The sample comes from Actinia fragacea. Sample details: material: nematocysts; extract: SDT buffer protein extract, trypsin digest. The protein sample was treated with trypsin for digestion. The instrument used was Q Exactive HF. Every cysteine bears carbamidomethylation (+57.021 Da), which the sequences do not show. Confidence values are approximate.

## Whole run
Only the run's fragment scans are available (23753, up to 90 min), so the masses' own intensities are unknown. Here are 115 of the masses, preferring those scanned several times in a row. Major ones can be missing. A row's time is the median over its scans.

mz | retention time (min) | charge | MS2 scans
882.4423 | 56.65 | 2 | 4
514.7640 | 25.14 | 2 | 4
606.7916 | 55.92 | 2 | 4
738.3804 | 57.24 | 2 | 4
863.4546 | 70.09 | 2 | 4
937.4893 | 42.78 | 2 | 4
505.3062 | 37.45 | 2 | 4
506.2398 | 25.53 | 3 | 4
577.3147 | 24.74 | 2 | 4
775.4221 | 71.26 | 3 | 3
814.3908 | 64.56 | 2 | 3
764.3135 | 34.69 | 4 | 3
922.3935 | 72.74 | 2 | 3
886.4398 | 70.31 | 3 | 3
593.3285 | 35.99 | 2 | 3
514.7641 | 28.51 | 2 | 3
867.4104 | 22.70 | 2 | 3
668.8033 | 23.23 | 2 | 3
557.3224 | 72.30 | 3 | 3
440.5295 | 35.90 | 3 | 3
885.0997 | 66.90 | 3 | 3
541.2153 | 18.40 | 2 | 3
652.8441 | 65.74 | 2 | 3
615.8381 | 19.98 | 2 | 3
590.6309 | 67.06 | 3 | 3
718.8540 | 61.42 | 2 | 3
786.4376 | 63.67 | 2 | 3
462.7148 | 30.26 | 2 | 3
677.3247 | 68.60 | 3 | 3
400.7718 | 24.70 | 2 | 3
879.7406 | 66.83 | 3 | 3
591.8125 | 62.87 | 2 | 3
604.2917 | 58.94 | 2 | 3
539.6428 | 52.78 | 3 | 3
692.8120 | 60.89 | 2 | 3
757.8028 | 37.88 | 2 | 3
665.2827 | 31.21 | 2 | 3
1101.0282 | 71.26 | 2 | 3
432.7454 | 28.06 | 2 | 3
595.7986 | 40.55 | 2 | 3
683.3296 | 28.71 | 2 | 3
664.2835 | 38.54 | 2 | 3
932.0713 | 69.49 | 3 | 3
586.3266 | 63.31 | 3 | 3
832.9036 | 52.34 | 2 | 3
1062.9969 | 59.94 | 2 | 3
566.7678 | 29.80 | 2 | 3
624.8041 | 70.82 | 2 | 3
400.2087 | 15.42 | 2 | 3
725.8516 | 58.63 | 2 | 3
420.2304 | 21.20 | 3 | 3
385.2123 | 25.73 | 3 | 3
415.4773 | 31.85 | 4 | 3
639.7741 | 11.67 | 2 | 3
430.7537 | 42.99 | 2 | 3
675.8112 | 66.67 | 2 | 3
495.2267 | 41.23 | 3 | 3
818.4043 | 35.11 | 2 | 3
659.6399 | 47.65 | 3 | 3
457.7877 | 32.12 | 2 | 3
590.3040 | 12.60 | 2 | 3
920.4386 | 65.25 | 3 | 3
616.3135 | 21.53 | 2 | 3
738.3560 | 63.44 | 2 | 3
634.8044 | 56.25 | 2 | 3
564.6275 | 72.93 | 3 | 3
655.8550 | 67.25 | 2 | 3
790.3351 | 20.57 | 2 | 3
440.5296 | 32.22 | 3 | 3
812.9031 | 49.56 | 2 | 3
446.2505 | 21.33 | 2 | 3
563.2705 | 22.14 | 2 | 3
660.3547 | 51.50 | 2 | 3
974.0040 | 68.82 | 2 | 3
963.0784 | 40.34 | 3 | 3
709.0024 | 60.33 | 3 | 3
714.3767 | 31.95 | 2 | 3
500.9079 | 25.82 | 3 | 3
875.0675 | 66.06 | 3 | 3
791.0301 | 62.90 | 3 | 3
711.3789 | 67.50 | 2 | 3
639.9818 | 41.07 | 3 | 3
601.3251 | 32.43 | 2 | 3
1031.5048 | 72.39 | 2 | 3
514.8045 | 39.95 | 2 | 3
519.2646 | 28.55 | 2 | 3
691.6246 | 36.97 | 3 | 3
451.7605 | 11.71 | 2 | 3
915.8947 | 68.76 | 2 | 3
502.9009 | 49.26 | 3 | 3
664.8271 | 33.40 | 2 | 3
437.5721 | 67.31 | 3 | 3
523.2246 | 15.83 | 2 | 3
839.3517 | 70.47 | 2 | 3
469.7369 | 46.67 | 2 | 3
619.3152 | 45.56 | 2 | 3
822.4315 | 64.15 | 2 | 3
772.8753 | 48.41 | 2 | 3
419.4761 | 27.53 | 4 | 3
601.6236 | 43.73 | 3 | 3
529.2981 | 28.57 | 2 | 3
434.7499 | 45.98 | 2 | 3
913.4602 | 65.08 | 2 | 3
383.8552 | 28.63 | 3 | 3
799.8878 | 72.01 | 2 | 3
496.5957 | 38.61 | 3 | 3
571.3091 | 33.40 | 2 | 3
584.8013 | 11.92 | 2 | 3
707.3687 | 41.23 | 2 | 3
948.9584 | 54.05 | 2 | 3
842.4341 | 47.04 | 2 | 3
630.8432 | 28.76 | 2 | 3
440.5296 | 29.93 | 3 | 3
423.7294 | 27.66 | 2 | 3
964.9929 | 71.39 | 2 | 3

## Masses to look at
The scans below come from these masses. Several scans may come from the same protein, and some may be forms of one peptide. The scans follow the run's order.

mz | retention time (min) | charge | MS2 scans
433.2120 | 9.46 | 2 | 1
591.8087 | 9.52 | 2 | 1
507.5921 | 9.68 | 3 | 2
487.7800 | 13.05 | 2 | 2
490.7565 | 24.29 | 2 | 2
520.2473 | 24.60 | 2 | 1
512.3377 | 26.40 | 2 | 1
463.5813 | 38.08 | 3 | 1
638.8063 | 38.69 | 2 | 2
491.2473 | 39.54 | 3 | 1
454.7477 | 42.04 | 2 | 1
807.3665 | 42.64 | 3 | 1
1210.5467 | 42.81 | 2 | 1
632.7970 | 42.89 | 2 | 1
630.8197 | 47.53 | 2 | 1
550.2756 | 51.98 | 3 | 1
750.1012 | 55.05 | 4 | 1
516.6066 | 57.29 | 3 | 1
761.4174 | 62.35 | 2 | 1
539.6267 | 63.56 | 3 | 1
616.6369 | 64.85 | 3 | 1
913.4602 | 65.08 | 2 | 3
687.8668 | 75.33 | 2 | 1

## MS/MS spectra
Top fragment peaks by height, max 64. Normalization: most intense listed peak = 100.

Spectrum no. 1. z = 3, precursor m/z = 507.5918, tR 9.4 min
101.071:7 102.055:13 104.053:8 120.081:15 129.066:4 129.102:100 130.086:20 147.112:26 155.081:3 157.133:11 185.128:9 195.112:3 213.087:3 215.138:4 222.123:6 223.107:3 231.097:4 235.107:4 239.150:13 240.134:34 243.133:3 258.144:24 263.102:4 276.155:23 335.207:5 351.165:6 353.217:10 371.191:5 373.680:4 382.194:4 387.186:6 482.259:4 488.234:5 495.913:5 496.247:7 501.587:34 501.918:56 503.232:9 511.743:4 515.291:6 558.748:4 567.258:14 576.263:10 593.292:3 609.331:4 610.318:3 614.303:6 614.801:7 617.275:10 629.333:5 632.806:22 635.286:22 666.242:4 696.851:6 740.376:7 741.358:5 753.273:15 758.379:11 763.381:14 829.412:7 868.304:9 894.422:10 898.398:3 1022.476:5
Fragment assignments: a1 101.071 | immonium E 102.055 | immonium M 104.053 | b2-18^2 120.081 | y1-18 129.102 | y1-17 130.086 | y1 147.112 | internal ET-18 213.087 | internal IE-28 215.138 | internal ET 231.097 | b2-18 239.150 | b2-17 240.134 | internal IE 243.133 | y2-18 258.144 | y2 276.155 | b3-17 353.217 | internal IEQ 371.191 | y6-17^2 373.680 | y6^2 382.194 | y3-18 387.186 | b4-17 482.259 | y4-18 488.234 | parent-18^3 501.587 | parent-17^3 501.918 | y8-17^2 503.232 | y8^2 511.743 | y9-18^2 567.258 | y9^2 576.263 | b5-18 609.331 | b5-17 610.318 | b10-18^2 614.303 | b10-17^2 614.801 | y5-18 617.275 | y10^2 632.806 | y5 635.286 | y11^2 696.851 | b6-18 740.376 | b6-17 741.358 | b6 758.379 | y6 763.381 | y7 894.422 | y8 1022.476
Potential peptides: {"QKIEQMKETEEK": "high"}
Source protein: Myosin heavy chain, striated muscle-like isoform X1 (LOC116299520, A0A6P8IE54, Actinia tenebrosa)

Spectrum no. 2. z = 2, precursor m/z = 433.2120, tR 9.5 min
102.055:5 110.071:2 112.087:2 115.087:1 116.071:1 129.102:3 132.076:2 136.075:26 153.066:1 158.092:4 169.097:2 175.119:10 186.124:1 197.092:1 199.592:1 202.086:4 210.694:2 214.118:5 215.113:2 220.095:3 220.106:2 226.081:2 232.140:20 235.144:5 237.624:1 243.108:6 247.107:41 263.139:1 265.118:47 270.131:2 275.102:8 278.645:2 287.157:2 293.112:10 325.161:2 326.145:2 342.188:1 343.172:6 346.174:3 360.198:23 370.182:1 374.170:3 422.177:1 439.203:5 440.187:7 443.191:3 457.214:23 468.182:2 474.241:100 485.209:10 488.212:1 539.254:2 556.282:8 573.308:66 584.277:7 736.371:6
Fragment assignments: a1 102.055 | immonium R-17 112.087 | immonium Y 136.075 | y1-17 158.092 | y1 175.119 | internal VN-28 186.124 | internal VN 214.118 | y2-17 215.113 | y2 232.140 | internal YV-28 235.144 | y4^2 237.624 | internal NQ 243.108 | internal YV 263.139 | a2 265.118 | b2-18 275.102 | y5-17^2 278.645 | y5^2 287.157 | b2 293.112 | y3-18 342.188 | y3-17 343.172 | y3 360.198 | b3-18 374.170 | y4-17 457.214 | y4 474.241 | b4-18 488.212 | y5-17 556.282 | y5 573.308 | y6 736.371
Potential peptides: {"EYVNQGR": "high"}
Source protein: Myosin heavy chain, striated muscle-like isoform X1 (LOC116299520, A0A6P8IE54, Actinia tenebrosa)

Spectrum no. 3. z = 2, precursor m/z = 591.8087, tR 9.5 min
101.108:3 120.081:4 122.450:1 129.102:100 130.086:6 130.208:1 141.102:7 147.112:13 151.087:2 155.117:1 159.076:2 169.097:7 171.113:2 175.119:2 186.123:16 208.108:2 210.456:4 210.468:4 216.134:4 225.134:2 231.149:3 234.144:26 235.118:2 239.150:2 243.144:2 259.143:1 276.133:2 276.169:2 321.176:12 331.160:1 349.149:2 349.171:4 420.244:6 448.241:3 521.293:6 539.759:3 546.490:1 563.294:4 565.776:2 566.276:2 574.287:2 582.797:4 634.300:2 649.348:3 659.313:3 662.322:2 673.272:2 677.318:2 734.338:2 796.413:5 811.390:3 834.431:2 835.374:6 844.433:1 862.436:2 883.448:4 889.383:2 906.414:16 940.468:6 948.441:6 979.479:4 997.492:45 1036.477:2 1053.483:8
Fragment assignments: immonium K 101.108 | immonium F 120.081 | y1-18 129.102 | y1-17 130.086 | y1 147.112 | b2-17 169.097 | b2 186.123 | y2-18 216.134 | b3-18 225.134 | y2 234.144 | b3 243.144 | internal FQ 276.133 | y3 321.176 | internal GGSF 349.149 | y4 420.244 | y5 521.293 | y11^2 563.294 | parent-18^2 582.797 | y6 649.348 | b7 662.322 | y7 796.413 | b9-18 844.433 | b9 862.436 | y8 883.448 | y9 940.468 | y10-18 979.479 | y10 997.492
Potential peptides: {"GKGGSFQTVSSK": "high"}
Source protein: Myosin heavy chain, striated muscle-like isoform X1 (LOC116299520, A0A6P8IE54, Actinia tenebrosa)

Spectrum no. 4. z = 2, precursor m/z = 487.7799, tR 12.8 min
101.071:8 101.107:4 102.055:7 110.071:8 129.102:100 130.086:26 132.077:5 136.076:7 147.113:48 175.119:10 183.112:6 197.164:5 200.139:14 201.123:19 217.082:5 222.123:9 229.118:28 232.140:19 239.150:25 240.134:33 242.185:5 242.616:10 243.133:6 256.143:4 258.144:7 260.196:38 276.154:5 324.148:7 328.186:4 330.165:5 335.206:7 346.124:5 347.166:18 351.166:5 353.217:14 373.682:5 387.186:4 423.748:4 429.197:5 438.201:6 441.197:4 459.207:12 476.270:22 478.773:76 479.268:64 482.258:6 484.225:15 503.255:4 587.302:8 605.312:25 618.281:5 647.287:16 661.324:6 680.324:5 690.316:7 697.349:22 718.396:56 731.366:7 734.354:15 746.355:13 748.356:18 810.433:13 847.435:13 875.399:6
Fragment assignments: a1 101.071 | immonium K 101.107 | immonium E 102.055 | y1-18 129.102 | y1-17 130.086 | y1 147.113 | internal ES 217.082 | b2-18 239.150 | b2-17 240.134 | y2-18 242.185 | internal LE 243.133 | y2 260.196 | internal LES 330.165 | internal ESE 346.124 | b3-17 353.217 | y7^2 423.748 | internal LESE 459.207 | y4 476.270 | parent-18^2 478.773 | parent-17^2 479.268 | b4-17 482.258 | y5-18 587.302 | y5 605.312 | b6-18 697.349 | y6 718.396 | b7-18 810.433
Potential peptides: {"QKLESEIK": "high"}
Source protein: Myosin heavy chain, striated muscle-like isoform X1 (LOC116299520, A0A6P8IE54, Actinia tenebrosa)

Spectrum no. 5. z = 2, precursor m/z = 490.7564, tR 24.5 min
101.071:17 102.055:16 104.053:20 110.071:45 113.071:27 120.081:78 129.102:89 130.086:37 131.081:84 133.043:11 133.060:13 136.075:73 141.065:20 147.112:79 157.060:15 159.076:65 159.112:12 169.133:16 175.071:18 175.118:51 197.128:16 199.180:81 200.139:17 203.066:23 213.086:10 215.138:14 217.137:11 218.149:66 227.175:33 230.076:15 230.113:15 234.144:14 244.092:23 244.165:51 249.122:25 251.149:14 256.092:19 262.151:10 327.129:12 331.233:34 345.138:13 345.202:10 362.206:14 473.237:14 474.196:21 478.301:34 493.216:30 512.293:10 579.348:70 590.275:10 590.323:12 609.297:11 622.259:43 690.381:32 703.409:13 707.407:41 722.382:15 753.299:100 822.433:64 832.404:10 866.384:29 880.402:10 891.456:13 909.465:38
Fragment assignments: immonium Q 101.071 | immonium F 120.081 | y1-18 129.102 | y1-17 130.086 | a2 131.081 | b2-18 141.065 | y1 147.112 | b2 159.076 | internal SD-28 175.071 | y2-18 200.139 | internal SD 203.066 | y2 218.149 | internal QT 230.113 | internal DQ 244.092 | internal TF 249.122 | b3-18 256.092 | internal DQT-18 327.129 | y3 331.233 | internal DQT 345.138 | y6-18^2 345.202 | internal TFL 362.206 | y4 478.301 | y5 579.348 | y6-17 690.381 | y6 707.407 | y7 822.433 | y8-18 891.456 | y8 909.465
Potential peptides: {"ASDQTFLAK": "high"}
Source protein: Myosin heavy chain, striated muscle-like isoform X1 (LOC116299520, A0A6P8IE54, Actinia tenebrosa)

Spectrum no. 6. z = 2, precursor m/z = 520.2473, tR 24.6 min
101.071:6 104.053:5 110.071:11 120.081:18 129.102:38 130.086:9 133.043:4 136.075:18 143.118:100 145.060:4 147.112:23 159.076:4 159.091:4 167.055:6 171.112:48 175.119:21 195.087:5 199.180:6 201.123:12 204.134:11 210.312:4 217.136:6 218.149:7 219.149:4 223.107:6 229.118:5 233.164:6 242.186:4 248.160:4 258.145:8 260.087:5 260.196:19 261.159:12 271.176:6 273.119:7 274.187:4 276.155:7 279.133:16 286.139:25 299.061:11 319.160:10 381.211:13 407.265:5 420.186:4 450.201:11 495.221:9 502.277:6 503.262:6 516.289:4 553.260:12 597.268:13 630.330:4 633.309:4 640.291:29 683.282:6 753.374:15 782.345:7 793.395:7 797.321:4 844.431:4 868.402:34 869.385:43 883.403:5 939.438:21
Fragment assignments: immonium Q 101.071 | immonium M 104.053 | immonium F 120.081 | y1-18 129.102 | y1-17 130.086 | a2 143.118 | y1 147.112 | b2 171.112 | y2 204.134 | b3 258.145 | internal SGQ 273.119 | y3 319.160 | internal SGQF 420.186 | y4 450.201 | y5 597.268 | y7 782.345 | y8 869.385
Potential peptides: {"AVSGQFMDGK": "high"}
Source protein: Myosin heavy chain, striated muscle-like isoform X1 (LOC116299520, A0A6P8IE54, Actinia tenebrosa)

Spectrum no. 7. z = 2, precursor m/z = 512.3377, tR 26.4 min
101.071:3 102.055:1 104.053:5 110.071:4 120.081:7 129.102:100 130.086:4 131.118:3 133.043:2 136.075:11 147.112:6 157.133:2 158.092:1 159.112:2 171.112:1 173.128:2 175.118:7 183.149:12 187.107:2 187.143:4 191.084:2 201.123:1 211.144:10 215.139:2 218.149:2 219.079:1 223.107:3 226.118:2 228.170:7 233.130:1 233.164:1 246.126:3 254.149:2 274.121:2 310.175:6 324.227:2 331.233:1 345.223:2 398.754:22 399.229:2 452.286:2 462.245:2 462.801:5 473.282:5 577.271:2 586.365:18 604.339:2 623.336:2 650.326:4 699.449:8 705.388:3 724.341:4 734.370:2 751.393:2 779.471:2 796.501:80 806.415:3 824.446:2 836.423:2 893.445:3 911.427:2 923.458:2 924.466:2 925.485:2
Fragment assignments: immonium Q 101.071 | y1-17 158.092 | internal VA 171.112 | y1 175.118 | b2-17 211.144 | b2 228.170 | internal PLL 324.227 | y3 345.223 | y7^2 398.754 | internal PLLQ 452.286 | y8^2 462.801 | y4 473.282 | y5 586.365 | y6 699.449 | y7-17 779.471 | y7 796.501
Potential peptides: {"VKPLLQVAR": "high"}
Source protein: Myosin heavy chain, striated muscle-like isoform X1 (LOC116299520, A0A6P8IE54, Actinia tenebrosa)

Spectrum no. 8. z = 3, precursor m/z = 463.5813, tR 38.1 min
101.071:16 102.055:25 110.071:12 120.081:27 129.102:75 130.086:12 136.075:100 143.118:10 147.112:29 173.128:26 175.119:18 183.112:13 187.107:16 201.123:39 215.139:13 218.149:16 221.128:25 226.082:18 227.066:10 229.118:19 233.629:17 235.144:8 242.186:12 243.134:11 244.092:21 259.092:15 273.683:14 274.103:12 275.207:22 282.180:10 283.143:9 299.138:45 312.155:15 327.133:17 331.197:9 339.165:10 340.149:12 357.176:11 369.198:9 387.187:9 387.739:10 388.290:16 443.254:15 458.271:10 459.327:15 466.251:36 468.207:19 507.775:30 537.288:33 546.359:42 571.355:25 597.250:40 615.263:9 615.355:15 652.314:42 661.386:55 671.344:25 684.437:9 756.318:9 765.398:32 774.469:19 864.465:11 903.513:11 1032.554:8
Fragment assignments: a1 101.071 | immonium E 102.055 | y1-18 129.102 | y1-17 130.086 | y1 147.112 | b2-18 226.082 | b2-17 227.066 | b2 244.092 | y5^2 273.683 | internal DSA 274.103 | y2 275.207 | y6^2 331.197 | b3-18 339.165 | b3-17 340.149 | b3 357.176 | internal LDSA 387.187 | y7^2 387.739 | y3 388.290 | y8-18^2 443.254 | y4 459.327 | b4-18 468.207 | y9-18^2 507.775 | y5 546.359 | b5-18 597.250 | b5 615.263 | y6 661.386 | y7 774.469 | y8 903.513 | y9 1032.554
Potential peptides: {"QDIEELDSALKK": "high"}
Source protein: Myosin heavy chain, striated muscle-like isoform X1 (LOC116299520, A0A6P8IE54, Actinia tenebrosa)
Likely co-fragmented peptide: YYVTVIDAPGHR/3 at m/z 464.24, with y1 175.119 | b2 327.133 | y3 369.198 | y4 466.251 | y5 537.288 | y6 652.314 | y7 765.398 | y8 864.465

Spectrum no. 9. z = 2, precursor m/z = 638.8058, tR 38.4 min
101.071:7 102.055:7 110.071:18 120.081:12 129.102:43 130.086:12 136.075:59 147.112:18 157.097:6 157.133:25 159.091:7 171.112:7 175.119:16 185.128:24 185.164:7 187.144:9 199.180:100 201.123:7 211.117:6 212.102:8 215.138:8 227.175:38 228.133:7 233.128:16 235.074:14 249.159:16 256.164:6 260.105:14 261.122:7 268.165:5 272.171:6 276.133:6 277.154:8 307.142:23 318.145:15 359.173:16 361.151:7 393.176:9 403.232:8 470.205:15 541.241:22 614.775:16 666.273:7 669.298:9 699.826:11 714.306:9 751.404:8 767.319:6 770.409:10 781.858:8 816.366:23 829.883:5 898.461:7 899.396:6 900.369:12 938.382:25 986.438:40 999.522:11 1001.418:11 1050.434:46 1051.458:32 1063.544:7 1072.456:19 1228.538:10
Fragment assignments: immonium Q 101.071 | immonium F 120.081 | y1-18 129.102 | y1-17 130.086 | immonium Y 136.075 | y1 147.112 | a2 199.180 | b2 227.175 | y2 307.142 | y3 470.205 | y4 541.241 | y5 669.298 | y6 816.366 | y8-64 986.438 | y8 1050.434
Potential peptides: {"IISM[Oxidation]FQAYCK": "high"}
Source protein: Myosin heavy chain, striated muscle-like isoform X1 (LOC116299520, A0A6P8IE54, Actinia tenebrosa)
Likely co-fragmented peptide: ALAPYGIGVATGEHCQNR/3 at m/z 638.65, with y1 175.119 | b2 185.128 | b3 256.164 | y5 714.306 | y7 900.369 | y8 1001.418 | y9 1072.456 | y11 1228.538

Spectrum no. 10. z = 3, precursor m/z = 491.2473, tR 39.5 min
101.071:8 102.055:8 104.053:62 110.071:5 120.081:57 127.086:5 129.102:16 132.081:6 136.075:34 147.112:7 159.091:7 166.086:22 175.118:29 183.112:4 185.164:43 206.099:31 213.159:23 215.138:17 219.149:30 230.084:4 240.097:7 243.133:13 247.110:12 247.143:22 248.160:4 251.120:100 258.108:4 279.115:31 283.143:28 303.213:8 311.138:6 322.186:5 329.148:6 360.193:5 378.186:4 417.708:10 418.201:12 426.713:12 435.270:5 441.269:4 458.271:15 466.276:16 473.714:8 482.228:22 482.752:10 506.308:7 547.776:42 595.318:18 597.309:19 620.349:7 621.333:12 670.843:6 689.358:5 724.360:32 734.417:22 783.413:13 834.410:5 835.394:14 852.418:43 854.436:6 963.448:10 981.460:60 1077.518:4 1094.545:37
Fragment assignments: immonium Q 101.071 | immonium E 102.055 | immonium M 104.053 | immonium F 120.081 | immonium Y 136.075 | y1 175.118 | internal VL-28 185.164 | internal VL 213.159 | internal LE-28 215.138 | internal FV-28 219.149 | internal EQ-18 240.097 | internal LE 243.133 | internal FV 247.143 | a2 251.120 | internal EQ 258.108 | b2 279.115 | y2 303.213 | b3 378.186 | y6-18^2 417.708 | y6-17^2 418.201 | y6^2 426.713 | y3 466.276 | y7-18^2 482.228 | y8^2 547.776 | y4 595.318 | y9^2 597.309 | y10^2 670.843 | y5 724.360 | y6-18 834.410 | y6-17 835.394 | y6 852.418 | y7-18 963.448 | y7 981.460 | y8-17 1077.518 | y8 1094.545
Potential peptides: {"MFVLEQEEYKR": "high"}
Source protein: Myosin heavy chain, striated muscle-like isoform X1 (LOC116299520, A0A6P8IE54, Actinia tenebrosa)

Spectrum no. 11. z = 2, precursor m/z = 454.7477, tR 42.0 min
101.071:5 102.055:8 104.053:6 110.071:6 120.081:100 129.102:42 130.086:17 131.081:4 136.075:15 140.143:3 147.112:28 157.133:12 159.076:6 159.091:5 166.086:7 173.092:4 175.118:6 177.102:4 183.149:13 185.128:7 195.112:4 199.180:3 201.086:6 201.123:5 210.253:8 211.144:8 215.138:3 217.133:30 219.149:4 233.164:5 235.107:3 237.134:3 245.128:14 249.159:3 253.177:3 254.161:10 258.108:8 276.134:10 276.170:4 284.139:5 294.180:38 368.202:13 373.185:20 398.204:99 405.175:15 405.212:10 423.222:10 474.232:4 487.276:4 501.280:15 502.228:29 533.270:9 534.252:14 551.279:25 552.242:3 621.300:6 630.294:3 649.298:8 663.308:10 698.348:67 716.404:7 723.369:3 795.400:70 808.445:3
Fragment assignments: immonium Q 101.071 | immonium E 102.055 | immonium F 120.081 | y1-18 129.102 | y1-17 130.086 | y1 147.112 | a2 183.149 | b2 211.144 | internal PF-28 217.133 | internal PF 245.128 | internal QE 258.108 | internal FQ 276.134 | y2-18 276.170 | y2 294.180 | internal PFQ 373.185 | y6^2 398.204 | internal FQE 405.175 | y3-18 405.212 | y3 423.222 | internal PFQE 502.228 | y4-18 533.270 | y4-17 534.252 | y4 551.279 | internal FQEF 552.242 | internal PFQEF 649.298 | y5 698.348 | y6 795.400
Potential peptides: {"IPFQEFK": "high"}
Source protein: Myosin heavy chain, striated muscle-like isoform X1 (LOC116299520, A0A6P8IE54, Actinia tenebrosa)

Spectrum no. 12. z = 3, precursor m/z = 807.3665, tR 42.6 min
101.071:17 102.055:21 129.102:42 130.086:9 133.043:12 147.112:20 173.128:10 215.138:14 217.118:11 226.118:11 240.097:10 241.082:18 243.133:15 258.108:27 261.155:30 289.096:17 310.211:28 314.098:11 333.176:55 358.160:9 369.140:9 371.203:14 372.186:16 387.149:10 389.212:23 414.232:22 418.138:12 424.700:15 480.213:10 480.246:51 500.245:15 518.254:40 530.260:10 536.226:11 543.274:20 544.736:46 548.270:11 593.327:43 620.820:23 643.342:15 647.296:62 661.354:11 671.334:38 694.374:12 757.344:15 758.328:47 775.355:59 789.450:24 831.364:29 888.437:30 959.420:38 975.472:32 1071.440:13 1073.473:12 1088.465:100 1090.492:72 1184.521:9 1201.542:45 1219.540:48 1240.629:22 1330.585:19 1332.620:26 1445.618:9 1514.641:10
Fragment assignments: immonium Q 101.071 | immonium E 102.055 | y1-18 129.102 | y1-17 130.086 | immonium C(cam) 133.043 | y1 147.112 | internal EL-28 215.138 | internal EQ-18 240.097 | internal EL 243.133 | internal EQ 258.108 | y2 261.155 | internal QC 289.096 | internal VEE 358.160 | internal EEQ-18 369.140 | y3-18 371.203 | y3-17 372.186 | internal EEQ 387.149 | y3 389.212 | b4 414.232 | internal EQC 418.138 | b8^2 480.213 | y4-18 500.245 | y4 518.254 | b9-17^2 536.226 | b5 543.274 | b9^2 544.736 | a6 643.342 | y5 647.296 | b6 671.334 | y6-18 757.344 | y6-17 758.328 | y6 775.355 | b7 831.364 | y7 888.437 | b8 959.420 | y8 975.472 | b9-17 1071.440 | y9-17 1073.473 | b9 1088.465 | y9 1090.492 | b10-17 1184.521 | b10 1201.542 | y10 1219.540 | b11 1330.585 | y11 1332.620 | b12 1445.618 | b13-18 1514.641
Potential peptides: {"KGVEEQCQELEDSLQEEQNK": "high"}
Source protein: Myosin heavy chain, striated muscle-like isoform X1 (LOC116299520, A0A6P8IE54, Actinia tenebrosa)

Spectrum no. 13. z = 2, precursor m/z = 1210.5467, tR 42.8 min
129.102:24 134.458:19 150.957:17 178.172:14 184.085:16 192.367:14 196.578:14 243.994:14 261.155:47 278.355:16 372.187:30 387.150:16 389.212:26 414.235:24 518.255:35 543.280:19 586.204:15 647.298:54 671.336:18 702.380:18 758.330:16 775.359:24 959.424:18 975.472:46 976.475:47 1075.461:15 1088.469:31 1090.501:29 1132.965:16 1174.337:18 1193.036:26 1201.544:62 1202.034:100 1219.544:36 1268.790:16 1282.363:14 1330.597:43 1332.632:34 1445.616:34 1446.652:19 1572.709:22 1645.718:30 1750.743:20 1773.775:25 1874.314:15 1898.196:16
Same neutral mass as scan 12, in a different charge state and at about the same time. Shared peaks include that scan's y3, y4, y5, y6, y8, y9, y10 and y11.
Fragment assignments: y1-18 129.102 | y2 261.155 | y3-17 372.187 | internal EEQ 387.150 | y3 389.212 | b4 414.235 | y4 518.255 | b5 543.280 | y5 647.298 | b6 671.336 | y6-17 758.330 | y6 775.359 | b8 959.424 | y8 975.472 | y8 isotope 976.475 | b9 1088.469 | y9 1090.501 | b10 1201.544 | parent-17^2 1202.034 | y10 1219.544 | b11 1330.597 | y11 1332.632 | b12 1445.616 | y13-17 1572.709 | b14 1645.718 | b15 1773.775
Potential peptides: {"KGVEEQCQELEDSLQEEQNK": "high"}
Source protein: Myosin heavy chain, striated muscle-like isoform X1 (LOC116299520, A0A6P8IE54, Actinia tenebrosa)

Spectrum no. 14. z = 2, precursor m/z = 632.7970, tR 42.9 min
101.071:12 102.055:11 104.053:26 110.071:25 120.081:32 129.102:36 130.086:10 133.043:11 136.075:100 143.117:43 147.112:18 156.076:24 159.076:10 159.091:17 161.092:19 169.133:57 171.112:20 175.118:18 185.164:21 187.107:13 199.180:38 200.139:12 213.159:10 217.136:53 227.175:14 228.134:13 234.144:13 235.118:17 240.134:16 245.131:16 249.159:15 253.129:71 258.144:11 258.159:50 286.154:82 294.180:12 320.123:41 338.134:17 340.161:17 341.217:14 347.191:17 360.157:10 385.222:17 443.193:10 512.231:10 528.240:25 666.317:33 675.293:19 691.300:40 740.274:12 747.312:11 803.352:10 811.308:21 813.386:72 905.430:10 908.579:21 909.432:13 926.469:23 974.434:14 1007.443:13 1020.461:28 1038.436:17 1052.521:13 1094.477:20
Fragment assignments: immonium M 104.053 | immonium H 110.071 | immonium Y 136.075 | y1 156.076 | a2 217.136 | y2-18 235.118 | b2 245.131 | y2 253.129 | y3 340.161 | b3 360.157 | b4-18 443.193 | y5 528.240 | y6 691.300 | y8 905.430 | y9 1020.461
Potential peptides: {"LMDTLYSTSPH": "high"}
Source protein: Myosin heavy chain, striated muscle-like isoform X1 (LOC116299520, A0A6P8IE54, Actinia tenebrosa)

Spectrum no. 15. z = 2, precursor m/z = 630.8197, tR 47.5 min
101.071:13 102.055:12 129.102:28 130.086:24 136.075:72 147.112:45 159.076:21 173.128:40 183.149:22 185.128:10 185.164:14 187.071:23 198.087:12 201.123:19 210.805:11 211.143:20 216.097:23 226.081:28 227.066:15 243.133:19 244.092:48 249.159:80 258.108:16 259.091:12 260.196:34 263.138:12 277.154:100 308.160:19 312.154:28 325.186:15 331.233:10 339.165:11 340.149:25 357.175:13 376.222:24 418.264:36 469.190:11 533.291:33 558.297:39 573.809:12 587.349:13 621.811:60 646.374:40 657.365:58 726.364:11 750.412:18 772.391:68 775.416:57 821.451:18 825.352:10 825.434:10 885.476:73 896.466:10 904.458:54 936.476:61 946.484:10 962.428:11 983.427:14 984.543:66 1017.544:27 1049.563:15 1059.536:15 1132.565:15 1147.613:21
Against scan 8, this peptide measures about 128.10 Da lighter. Shared peaks include that scan's b2, b3 and y1. Moved by the same mass: scan 8's y3 to 260.196 (y2 here), y4 to 331.233 (y3 here), y5 to 418.264 (y4 here), y6 to 533.291 (y5 here), y7 to 646.374 (y6 here).
Fragment assignments: a1 101.071 | immonium E 102.055 | y1-18 129.102 | y1-17 130.086 | y1 147.112 | a2 216.097 | b2-18 226.081 | b2-17 227.066 | b2 244.092 | y2 260.196 | y3 331.233 | b3-18 339.165 | b3-17 340.149 | b3 357.175 | y4 418.264 | b4-17 469.190 | y5 533.291 | parent-18^2 621.811 | y6 646.374 | y7 775.416 | b7-18 825.352 | y8 904.458 | b9-18 983.427 | y9 1017.544 | y10 1132.565
Potential peptides: {"QDIEELDSALK": "high"}
Source protein: Myosin heavy chain, striated muscle-like isoform X1 (LOC116299520, A0A6P8IE54, Actinia tenebrosa)
Likely co-fragmented peptide: IYVIDVGTQPR/2 at m/z 630.85, with b2 277.154 | b3 376.222 | y5 558.297 | y6 657.365 | y7 772.391 | y8 885.476 | y9 984.543 | y10 1147.613

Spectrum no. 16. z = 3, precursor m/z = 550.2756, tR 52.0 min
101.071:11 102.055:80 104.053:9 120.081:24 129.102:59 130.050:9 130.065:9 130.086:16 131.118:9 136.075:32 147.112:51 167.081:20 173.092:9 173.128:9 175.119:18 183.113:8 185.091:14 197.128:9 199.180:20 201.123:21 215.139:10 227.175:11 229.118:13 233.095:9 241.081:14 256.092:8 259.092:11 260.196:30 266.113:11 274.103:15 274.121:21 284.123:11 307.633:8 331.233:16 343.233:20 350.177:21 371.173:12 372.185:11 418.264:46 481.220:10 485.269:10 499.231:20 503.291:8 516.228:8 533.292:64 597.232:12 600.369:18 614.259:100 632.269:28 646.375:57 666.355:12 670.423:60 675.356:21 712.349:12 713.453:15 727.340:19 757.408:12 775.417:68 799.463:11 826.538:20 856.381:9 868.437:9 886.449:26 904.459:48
Against scan 15, the neutral mass is about 388.18 Da heavier. The peaks in common include scan 15's y1, y2, y3, y4, y5, y6, y7 and y8. Moved by the same mass: that scan's b2 to 632.269 (b5 here).
Fragment assignments: immonium Q 101.071 | a1 102.055 | immonium M 104.053 | y1-18 129.102 | y1-17 130.086 | y1 147.112 | y4-17^2 201.123 | internal DI 229.118 | a2 233.095 | internal EE-18 241.081 | internal DSA-18 256.092 | internal EE 259.092 | y2 260.196 | internal DSA 274.103 | b5-18^2 307.633 | y3 331.233 | b3-18 371.173 | internal KQD 372.185 | y4 418.264 | internal KQDI 485.269 | b4-18 499.231 | y5 533.292 | b5-18 614.259 | b5 632.269 | y6 646.375 | b6-18 727.340 | y7-18 757.408 | y7 775.417 | b7-18 856.381 | y8-18 886.449 | y8 904.459
Potential peptides: {"EMKQDIEELDSALK": "high"}
Source protein: Myosin heavy chain, striated muscle-like isoform X1 (LOC116299520, A0A6P8IE54, Actinia tenebrosa)

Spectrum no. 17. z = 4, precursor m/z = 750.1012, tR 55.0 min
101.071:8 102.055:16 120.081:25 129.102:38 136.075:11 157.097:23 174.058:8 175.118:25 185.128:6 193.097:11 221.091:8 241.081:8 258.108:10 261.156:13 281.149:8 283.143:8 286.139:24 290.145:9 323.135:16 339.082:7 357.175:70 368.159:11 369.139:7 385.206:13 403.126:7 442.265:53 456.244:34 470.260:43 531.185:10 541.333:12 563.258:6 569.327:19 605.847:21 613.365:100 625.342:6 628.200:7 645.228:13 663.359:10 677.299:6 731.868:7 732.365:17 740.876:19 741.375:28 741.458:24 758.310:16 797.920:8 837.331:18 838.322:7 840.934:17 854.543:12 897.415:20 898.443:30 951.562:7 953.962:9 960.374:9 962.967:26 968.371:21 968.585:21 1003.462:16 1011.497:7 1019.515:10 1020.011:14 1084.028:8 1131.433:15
Fragment assignments: immonium Q 101.071 | immonium E 102.055 | a2 129.102 | b2 157.097 | y2 261.156 | b3 286.139 | y5 625.342 | y12-18^2 731.868 | y12-17^2 732.365 | y12^2 740.876 | y12^2 isotope 741.375 | y14^2 840.934 | y15^2 898.443 | y16-18^2 953.962 | b8 960.374 | y16^2 962.967 | y17^2 1019.515 | y17^2 isotope 1020.011 | y18^2 1084.028
Potential peptides: {"GVEEQCQELEDSLQEEQNKVNHLNK": "fairly high"}
Source protein: Myosin heavy chain, striated muscle-like isoform X1 (LOC116299520, A0A6P8IE54, Actinia tenebrosa)

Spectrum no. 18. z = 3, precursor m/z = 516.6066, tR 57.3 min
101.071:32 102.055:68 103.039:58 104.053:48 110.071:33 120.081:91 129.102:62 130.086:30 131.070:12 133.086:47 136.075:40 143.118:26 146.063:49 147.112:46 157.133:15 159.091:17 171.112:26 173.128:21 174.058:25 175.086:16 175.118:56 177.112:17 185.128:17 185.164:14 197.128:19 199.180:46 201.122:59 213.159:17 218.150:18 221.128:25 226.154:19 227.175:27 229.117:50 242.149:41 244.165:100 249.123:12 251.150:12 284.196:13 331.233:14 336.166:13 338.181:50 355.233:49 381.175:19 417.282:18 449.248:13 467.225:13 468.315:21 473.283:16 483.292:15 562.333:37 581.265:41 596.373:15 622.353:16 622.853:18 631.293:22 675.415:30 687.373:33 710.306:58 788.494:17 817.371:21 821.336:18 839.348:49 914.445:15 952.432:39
Fragment assignments: immonium Q 101.071 | immonium E 102.055 | immonium Y 136.075 | y1 175.118 | a2 199.180 | b2 227.175 | internal LGA 242.149 | b3 284.196 | y2 338.181 | b4 355.233 | y3 467.225 | b5 468.315 | y4 581.265 | b6 596.373 | y5 710.306 | y6-18 821.336 | y6 839.348 | y7 952.432
Potential peptides: {"LLGALQLEENEYR": "high"}
Source protein: Myosin heavy chain, striated muscle-like isoform X1 (LOC116299520, A0A6P8IE54, Actinia tenebrosa)

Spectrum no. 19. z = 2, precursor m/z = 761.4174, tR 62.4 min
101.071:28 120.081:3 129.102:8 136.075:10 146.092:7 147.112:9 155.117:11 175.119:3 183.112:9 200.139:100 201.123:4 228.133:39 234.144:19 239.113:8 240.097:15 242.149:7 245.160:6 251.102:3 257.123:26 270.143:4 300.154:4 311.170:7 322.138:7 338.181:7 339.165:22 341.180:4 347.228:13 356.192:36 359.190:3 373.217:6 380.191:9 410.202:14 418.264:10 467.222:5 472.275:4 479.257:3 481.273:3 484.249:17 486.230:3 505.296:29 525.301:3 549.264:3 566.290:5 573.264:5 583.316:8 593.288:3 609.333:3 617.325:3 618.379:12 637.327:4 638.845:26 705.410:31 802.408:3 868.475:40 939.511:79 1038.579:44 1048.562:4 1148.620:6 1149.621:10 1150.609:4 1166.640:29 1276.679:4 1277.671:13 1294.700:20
Fragment assignments: immonium Q 101.071 | y1-18 129.102 | immonium Y 136.075 | y1 147.112 | internal SI-18 183.112 | a2 200.139 | internal SI 201.123 | b2 228.133 | y2 234.144 | internal IQ 242.149 | internal YS 251.102 | internal QQ 257.123 | internal AYS 322.138 | b3-18 338.181 | b3-17 339.165 | y3 347.228 | b3 356.192 | internal SISA 359.190 | y4 418.264 | b4-17 467.222 | b4 484.249 | y5 505.296 | b5-17 566.290 | b5 583.316 | y6 618.379 | b6-17 637.327 | y12-18^2 638.845 | y7 705.410 | y8 868.475 | y9 939.511 | y10 1038.579 | y11-18 1148.620 | y11-17 1149.621 | y11 1166.640 | y12-18 1276.679 | y12-17 1277.671 | y12 1294.700
Potential peptides: {"NIQQVAYSISALSK": "high"}
Source protein: Myosin heavy chain, striated muscle-like isoform X1 (LOC116299520, A0A6P8IE54, Actinia tenebrosa)

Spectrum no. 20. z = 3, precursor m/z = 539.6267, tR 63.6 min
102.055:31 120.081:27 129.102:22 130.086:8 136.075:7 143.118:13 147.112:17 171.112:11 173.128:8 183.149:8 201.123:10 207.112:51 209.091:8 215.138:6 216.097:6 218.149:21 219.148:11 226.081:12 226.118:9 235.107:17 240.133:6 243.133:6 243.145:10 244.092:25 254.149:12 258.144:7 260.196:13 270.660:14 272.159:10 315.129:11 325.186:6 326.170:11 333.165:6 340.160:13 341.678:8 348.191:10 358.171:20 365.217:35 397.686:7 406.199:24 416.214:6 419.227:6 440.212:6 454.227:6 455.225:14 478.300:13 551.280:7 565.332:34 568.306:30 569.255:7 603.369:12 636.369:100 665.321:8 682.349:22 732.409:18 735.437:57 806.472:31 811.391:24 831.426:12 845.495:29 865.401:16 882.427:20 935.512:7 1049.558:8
Fragment assignments: immonium E 102.055 | immonium F 120.081 | y1-18 129.102 | y1-17 130.086 | internal AV-28 143.118 | y1 147.112 | internal AV 171.112 | y2-17 201.123 | internal NE-28 216.097 | y2 218.149 | internal NE-18 226.081 | b2-17 226.118 | internal VAS-18 240.133 | b2 243.145 | internal NE 244.092 | internal ASI-18 254.149 | internal VAS 258.144 | internal ASI 272.159 | internal NEA 315.129 | internal PIN 325.186 | internal DPI 326.170 | b6-17^2 333.165 | b3-18 340.160 | b6^2 341.678 | y3-17 348.191 | b3 358.171 | y3 365.217 | b7-17^2 397.686 | b7^2 406.199 | internal ASIF 419.227 | internal DPIN 440.212 | internal PINE 454.227 | b4 455.225 | y4 478.300 | b5-17 551.280 | y5 565.332 | b5 568.306 | y6 636.369 | b6-17 665.321 | b6 682.349 | y7 735.437 | y8 806.472 | b7 811.391 | b8-17 865.401 | b8 882.427 | y9 935.512 | y10 1049.558
Potential peptides: {"NKDPINEAVASIFAK": "high"}
Source protein: Myosin heavy chain, striated muscle-like isoform X1 (LOC116299520, A0A6P8IE54, Actinia tenebrosa)

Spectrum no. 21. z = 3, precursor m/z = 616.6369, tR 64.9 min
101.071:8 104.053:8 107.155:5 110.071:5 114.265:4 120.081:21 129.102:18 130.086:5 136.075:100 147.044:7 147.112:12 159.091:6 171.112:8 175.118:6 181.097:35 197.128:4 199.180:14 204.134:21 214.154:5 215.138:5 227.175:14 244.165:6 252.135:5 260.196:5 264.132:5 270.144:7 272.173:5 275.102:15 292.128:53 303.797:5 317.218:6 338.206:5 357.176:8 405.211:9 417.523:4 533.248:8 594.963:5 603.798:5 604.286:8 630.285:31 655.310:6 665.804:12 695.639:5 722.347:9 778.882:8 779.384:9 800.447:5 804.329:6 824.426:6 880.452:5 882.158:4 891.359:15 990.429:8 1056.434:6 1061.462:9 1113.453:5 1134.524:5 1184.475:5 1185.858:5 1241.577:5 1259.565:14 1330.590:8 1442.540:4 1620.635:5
Fragment assignments: immonium Q 101.071 | immonium M 104.053 | immonium F 120.081 | y1-18 129.102 | y1-17 130.086 | immonium Y 136.075 | y1 147.112 | internal AV 171.112 | internal IL-28 199.180 | y2 204.134 | internal IL 227.175 | internal APT-18 252.135 | a2 264.132 | internal APT 270.144 | b2-17 275.102 | b2 292.128 | b3 405.211 | y12^2 630.285 | y13^2 665.804 | y14^2 722.347 | y15^2 778.882 | y15^2 isotope 779.384 | y7 804.329 | y8 891.359 | y9 990.429 | y10 1061.462 | y12 1259.565 | y13 1330.590
Potential peptides: {"YQILAPTAVSGQFMDGK plus a sodium ion in place of a proton (+21.982 Da), site not determined": "fairly high"}
Source protein: Myosin heavy chain, striated muscle-like isoform X1 (LOC116299520, A0A6P8IE54, Actinia tenebrosa)

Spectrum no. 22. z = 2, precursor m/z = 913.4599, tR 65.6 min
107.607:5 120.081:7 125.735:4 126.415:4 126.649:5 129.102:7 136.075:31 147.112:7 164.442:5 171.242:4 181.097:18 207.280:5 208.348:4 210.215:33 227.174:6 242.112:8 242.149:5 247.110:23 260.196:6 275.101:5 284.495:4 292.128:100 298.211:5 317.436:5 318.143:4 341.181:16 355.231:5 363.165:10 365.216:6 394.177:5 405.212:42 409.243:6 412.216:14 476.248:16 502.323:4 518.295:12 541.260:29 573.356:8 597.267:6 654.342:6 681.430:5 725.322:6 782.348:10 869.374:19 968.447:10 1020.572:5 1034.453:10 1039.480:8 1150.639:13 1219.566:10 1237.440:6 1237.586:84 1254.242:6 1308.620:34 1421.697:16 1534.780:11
Against scan 21, this peptide measures about 21.98 Da lighter. The peaks in common include scan 21's b2, b3 and y1. Shifted by that mass: scan 21's y7 to 782.348, y8 to 869.374, y9 to 968.447, y10 to 1039.480, y12 to 1237.586.
Fragment assignments: immonium F 120.081 | y1-18 129.102 | immonium Y 136.075 | y1 147.112 | internal IL 227.174 | internal QI 242.149 | b2-17 275.101 | b2 292.128 | internal ILA 298.211 | internal APTA 341.181 | internal QIL 355.231 | b3 405.212 | b4 518.295 | y5 597.267 | y6 725.322 | y7 782.348 | y8 869.374 | y9 968.447 | y10 1039.480 | y12-18 1219.566 | y12 1237.586 | y13 1308.620 | y14 1421.697 | y15 1534.780
Potential peptides: {"YQILAPTAVSGQFMDGK": "high"}
Source protein: Myosin heavy chain, striated muscle-like isoform X1 (LOC116299520, A0A6P8IE54, Actinia tenebrosa)

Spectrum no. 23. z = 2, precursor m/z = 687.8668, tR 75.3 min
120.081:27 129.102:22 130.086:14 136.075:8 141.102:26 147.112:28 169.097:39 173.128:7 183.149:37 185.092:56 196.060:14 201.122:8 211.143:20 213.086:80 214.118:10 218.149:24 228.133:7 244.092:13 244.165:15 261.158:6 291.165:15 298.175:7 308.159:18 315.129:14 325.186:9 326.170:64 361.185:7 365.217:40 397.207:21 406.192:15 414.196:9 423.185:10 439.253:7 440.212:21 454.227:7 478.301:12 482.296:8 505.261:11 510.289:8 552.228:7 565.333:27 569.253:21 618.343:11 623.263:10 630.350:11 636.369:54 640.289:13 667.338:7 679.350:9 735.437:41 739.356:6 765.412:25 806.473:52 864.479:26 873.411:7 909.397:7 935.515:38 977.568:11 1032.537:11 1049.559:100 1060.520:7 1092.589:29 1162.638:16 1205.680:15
Against scan 20, this peptide measures about 242.14 Da lighter. Shared peaks include scan 20's y3, y4, y5, y6, y7, y8, y9 and y10. Shifted by that mass: that scan's b4 to 213.086 (b2 here), b5 to 326.170 (b3 here), b6 to 440.212 (b4 here), b7 to 569.253 (b5 here), b8 to 640.289 (b6 here).
Fragment assignments: immonium F 120.081 | y1-18 129.102 | y1-17 130.086 | y1 147.112 | internal PI-28 183.149 | a2 185.092 | y2-17 201.122 | internal PI 211.143 | b2 213.086 | y2 218.149 | internal IN 228.133 | internal NE 244.092 | internal IF 261.158 | a3 298.175 | b3-18 308.159 | internal NEA 315.129 | internal PIN 325.186 | b3 326.170 | y3 365.217 | internal NEAV 414.196 | b4-17 423.185 | b4 440.212 | internal PINE 454.227 | y4 478.301 | b5-17 552.228 | y5 565.333 | b5 569.253 | b6-17 623.263 | y12^2 630.350 | y6 636.369 | b6 640.289 | parent-17^2 679.350 | y7 735.437 | b7 739.356 | y8 806.473 | y9 935.515 | y10-17 1032.537 | y10 1049.559 | y11 1162.638
Potential peptides: {"DPINEAVASIFAK": "high"}
Source protein: Myosin heavy chain, striated muscle-like isoform X1 (LOC116299520, A0A6P8IE54, Actinia tenebrosa)

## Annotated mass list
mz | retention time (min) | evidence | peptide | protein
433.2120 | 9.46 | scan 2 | EYVNQGR | Myosin heavy chain, striated muscle-like isoform X1 (A0A6P8IE54)
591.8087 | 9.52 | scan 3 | GKGGSFQTVSSK | Myosin heavy chain, striated muscle-like isoform X1 (A0A6P8IE54)
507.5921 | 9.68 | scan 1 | QKIEQMKETEEK | Myosin heavy chain, striated muscle-like isoform X1 (A0A6P8IE54)
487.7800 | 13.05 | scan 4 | QKLESEIK | Myosin heavy chain, striated muscle-like isoform X1 (A0A6P8IE54)
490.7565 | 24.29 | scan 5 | ASDQTFLAK | Myosin heavy chain, striated muscle-like isoform X1 (A0A6P8IE54)
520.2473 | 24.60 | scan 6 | AVSGQFMDGK | Myosin heavy chain, striated muscle-like isoform X1 (A0A6P8IE54)
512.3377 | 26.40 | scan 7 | VKPLLQVAR | Myosin heavy chain, striated muscle-like isoform X1 (A0A6P8IE54)
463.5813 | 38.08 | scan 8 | QDIEELDSALKK | Myosin heavy chain, striated muscle-like isoform X1 (A0A6P8IE54)
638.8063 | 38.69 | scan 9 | IISM[Oxidation]FQAYCK | Myosin heavy chain, striated muscle-like isoform X1 (A0A6P8IE54)
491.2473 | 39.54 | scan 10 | MFVLEQEEYKR | Myosin heavy chain, striated muscle-like isoform X1 (A0A6P8IE54)
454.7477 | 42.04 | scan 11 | IPFQEFK | Myosin heavy chain, striated muscle-like isoform X1 (A0A6P8IE54)
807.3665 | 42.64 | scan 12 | KGVEEQCQELEDSLQEEQNK | Myosin heavy chain, striated muscle-like isoform X1 (A0A6P8IE54)
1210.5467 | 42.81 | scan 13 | KGVEEQCQELEDSLQEEQNK | Myosin heavy chain, striated muscle-like isoform X1 (A0A6P8IE54)
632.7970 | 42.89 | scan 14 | LMDTLYSTSPH | Myosin heavy chain, striated muscle-like isoform X1 (A0A6P8IE54)
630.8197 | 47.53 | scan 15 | QDIEELDSALK | Myosin heavy chain, striated muscle-like isoform X1 (A0A6P8IE54)
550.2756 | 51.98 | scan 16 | EMKQDIEELDSALK | Myosin heavy chain, striated muscle-like isoform X1 (A0A6P8IE54)
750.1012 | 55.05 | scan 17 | GVEEQCQELEDSLQEEQNKVNHLNK | Myosin heavy chain, striated muscle-like isoform X1 (A0A6P8IE54)
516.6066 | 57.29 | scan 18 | LLGALQLEENEYR | Myosin heavy chain, striated muscle-like isoform X1 (A0A6P8IE54)
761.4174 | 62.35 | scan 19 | NIQQVAYSISALSK | Myosin heavy chain, striated muscle-like isoform X1 (A0A6P8IE54)
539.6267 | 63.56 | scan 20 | NKDPINEAVASIFAK | Myosin heavy chain, striated muscle-like isoform X1 (A0A6P8IE54)
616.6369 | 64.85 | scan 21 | YQILAPTAVSGQFMDGK, carrying a sodium ion in place of a proton (+21.982 Da) at an undetermined site | Myosin heavy chain, striated muscle-like isoform X1 (A0A6P8IE54)
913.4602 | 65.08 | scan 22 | YQILAPTAVSGQFMDGK | Myosin heavy chain, striated muscle-like isoform X1 (A0A6P8IE54)
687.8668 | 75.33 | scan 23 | DPINEAVASIFAK | Myosin heavy chain, striated muscle-like isoform X1 (A0A6P8IE54)

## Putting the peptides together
- Scans 1, 2, 3, 4, 5, 6, 7, 8, 9, 10, 11, 12, 13, 14, 15, 16, 17, 18, 19, 20, 21, 22 and 23: 21 peptides of Myosin heavy chain, striated muscle-like isoform X1 (LOC116299520, A0A6P8IE54, Actinia tenebrosa). These scans cover residues 406-426, 490-500, 541-549, 596-610, 630-641, 649-659, 704-710, 713-729, 735-747, 774-783, 826-834, 841-852, 931-953 and 987-1012 of its 1948 residues.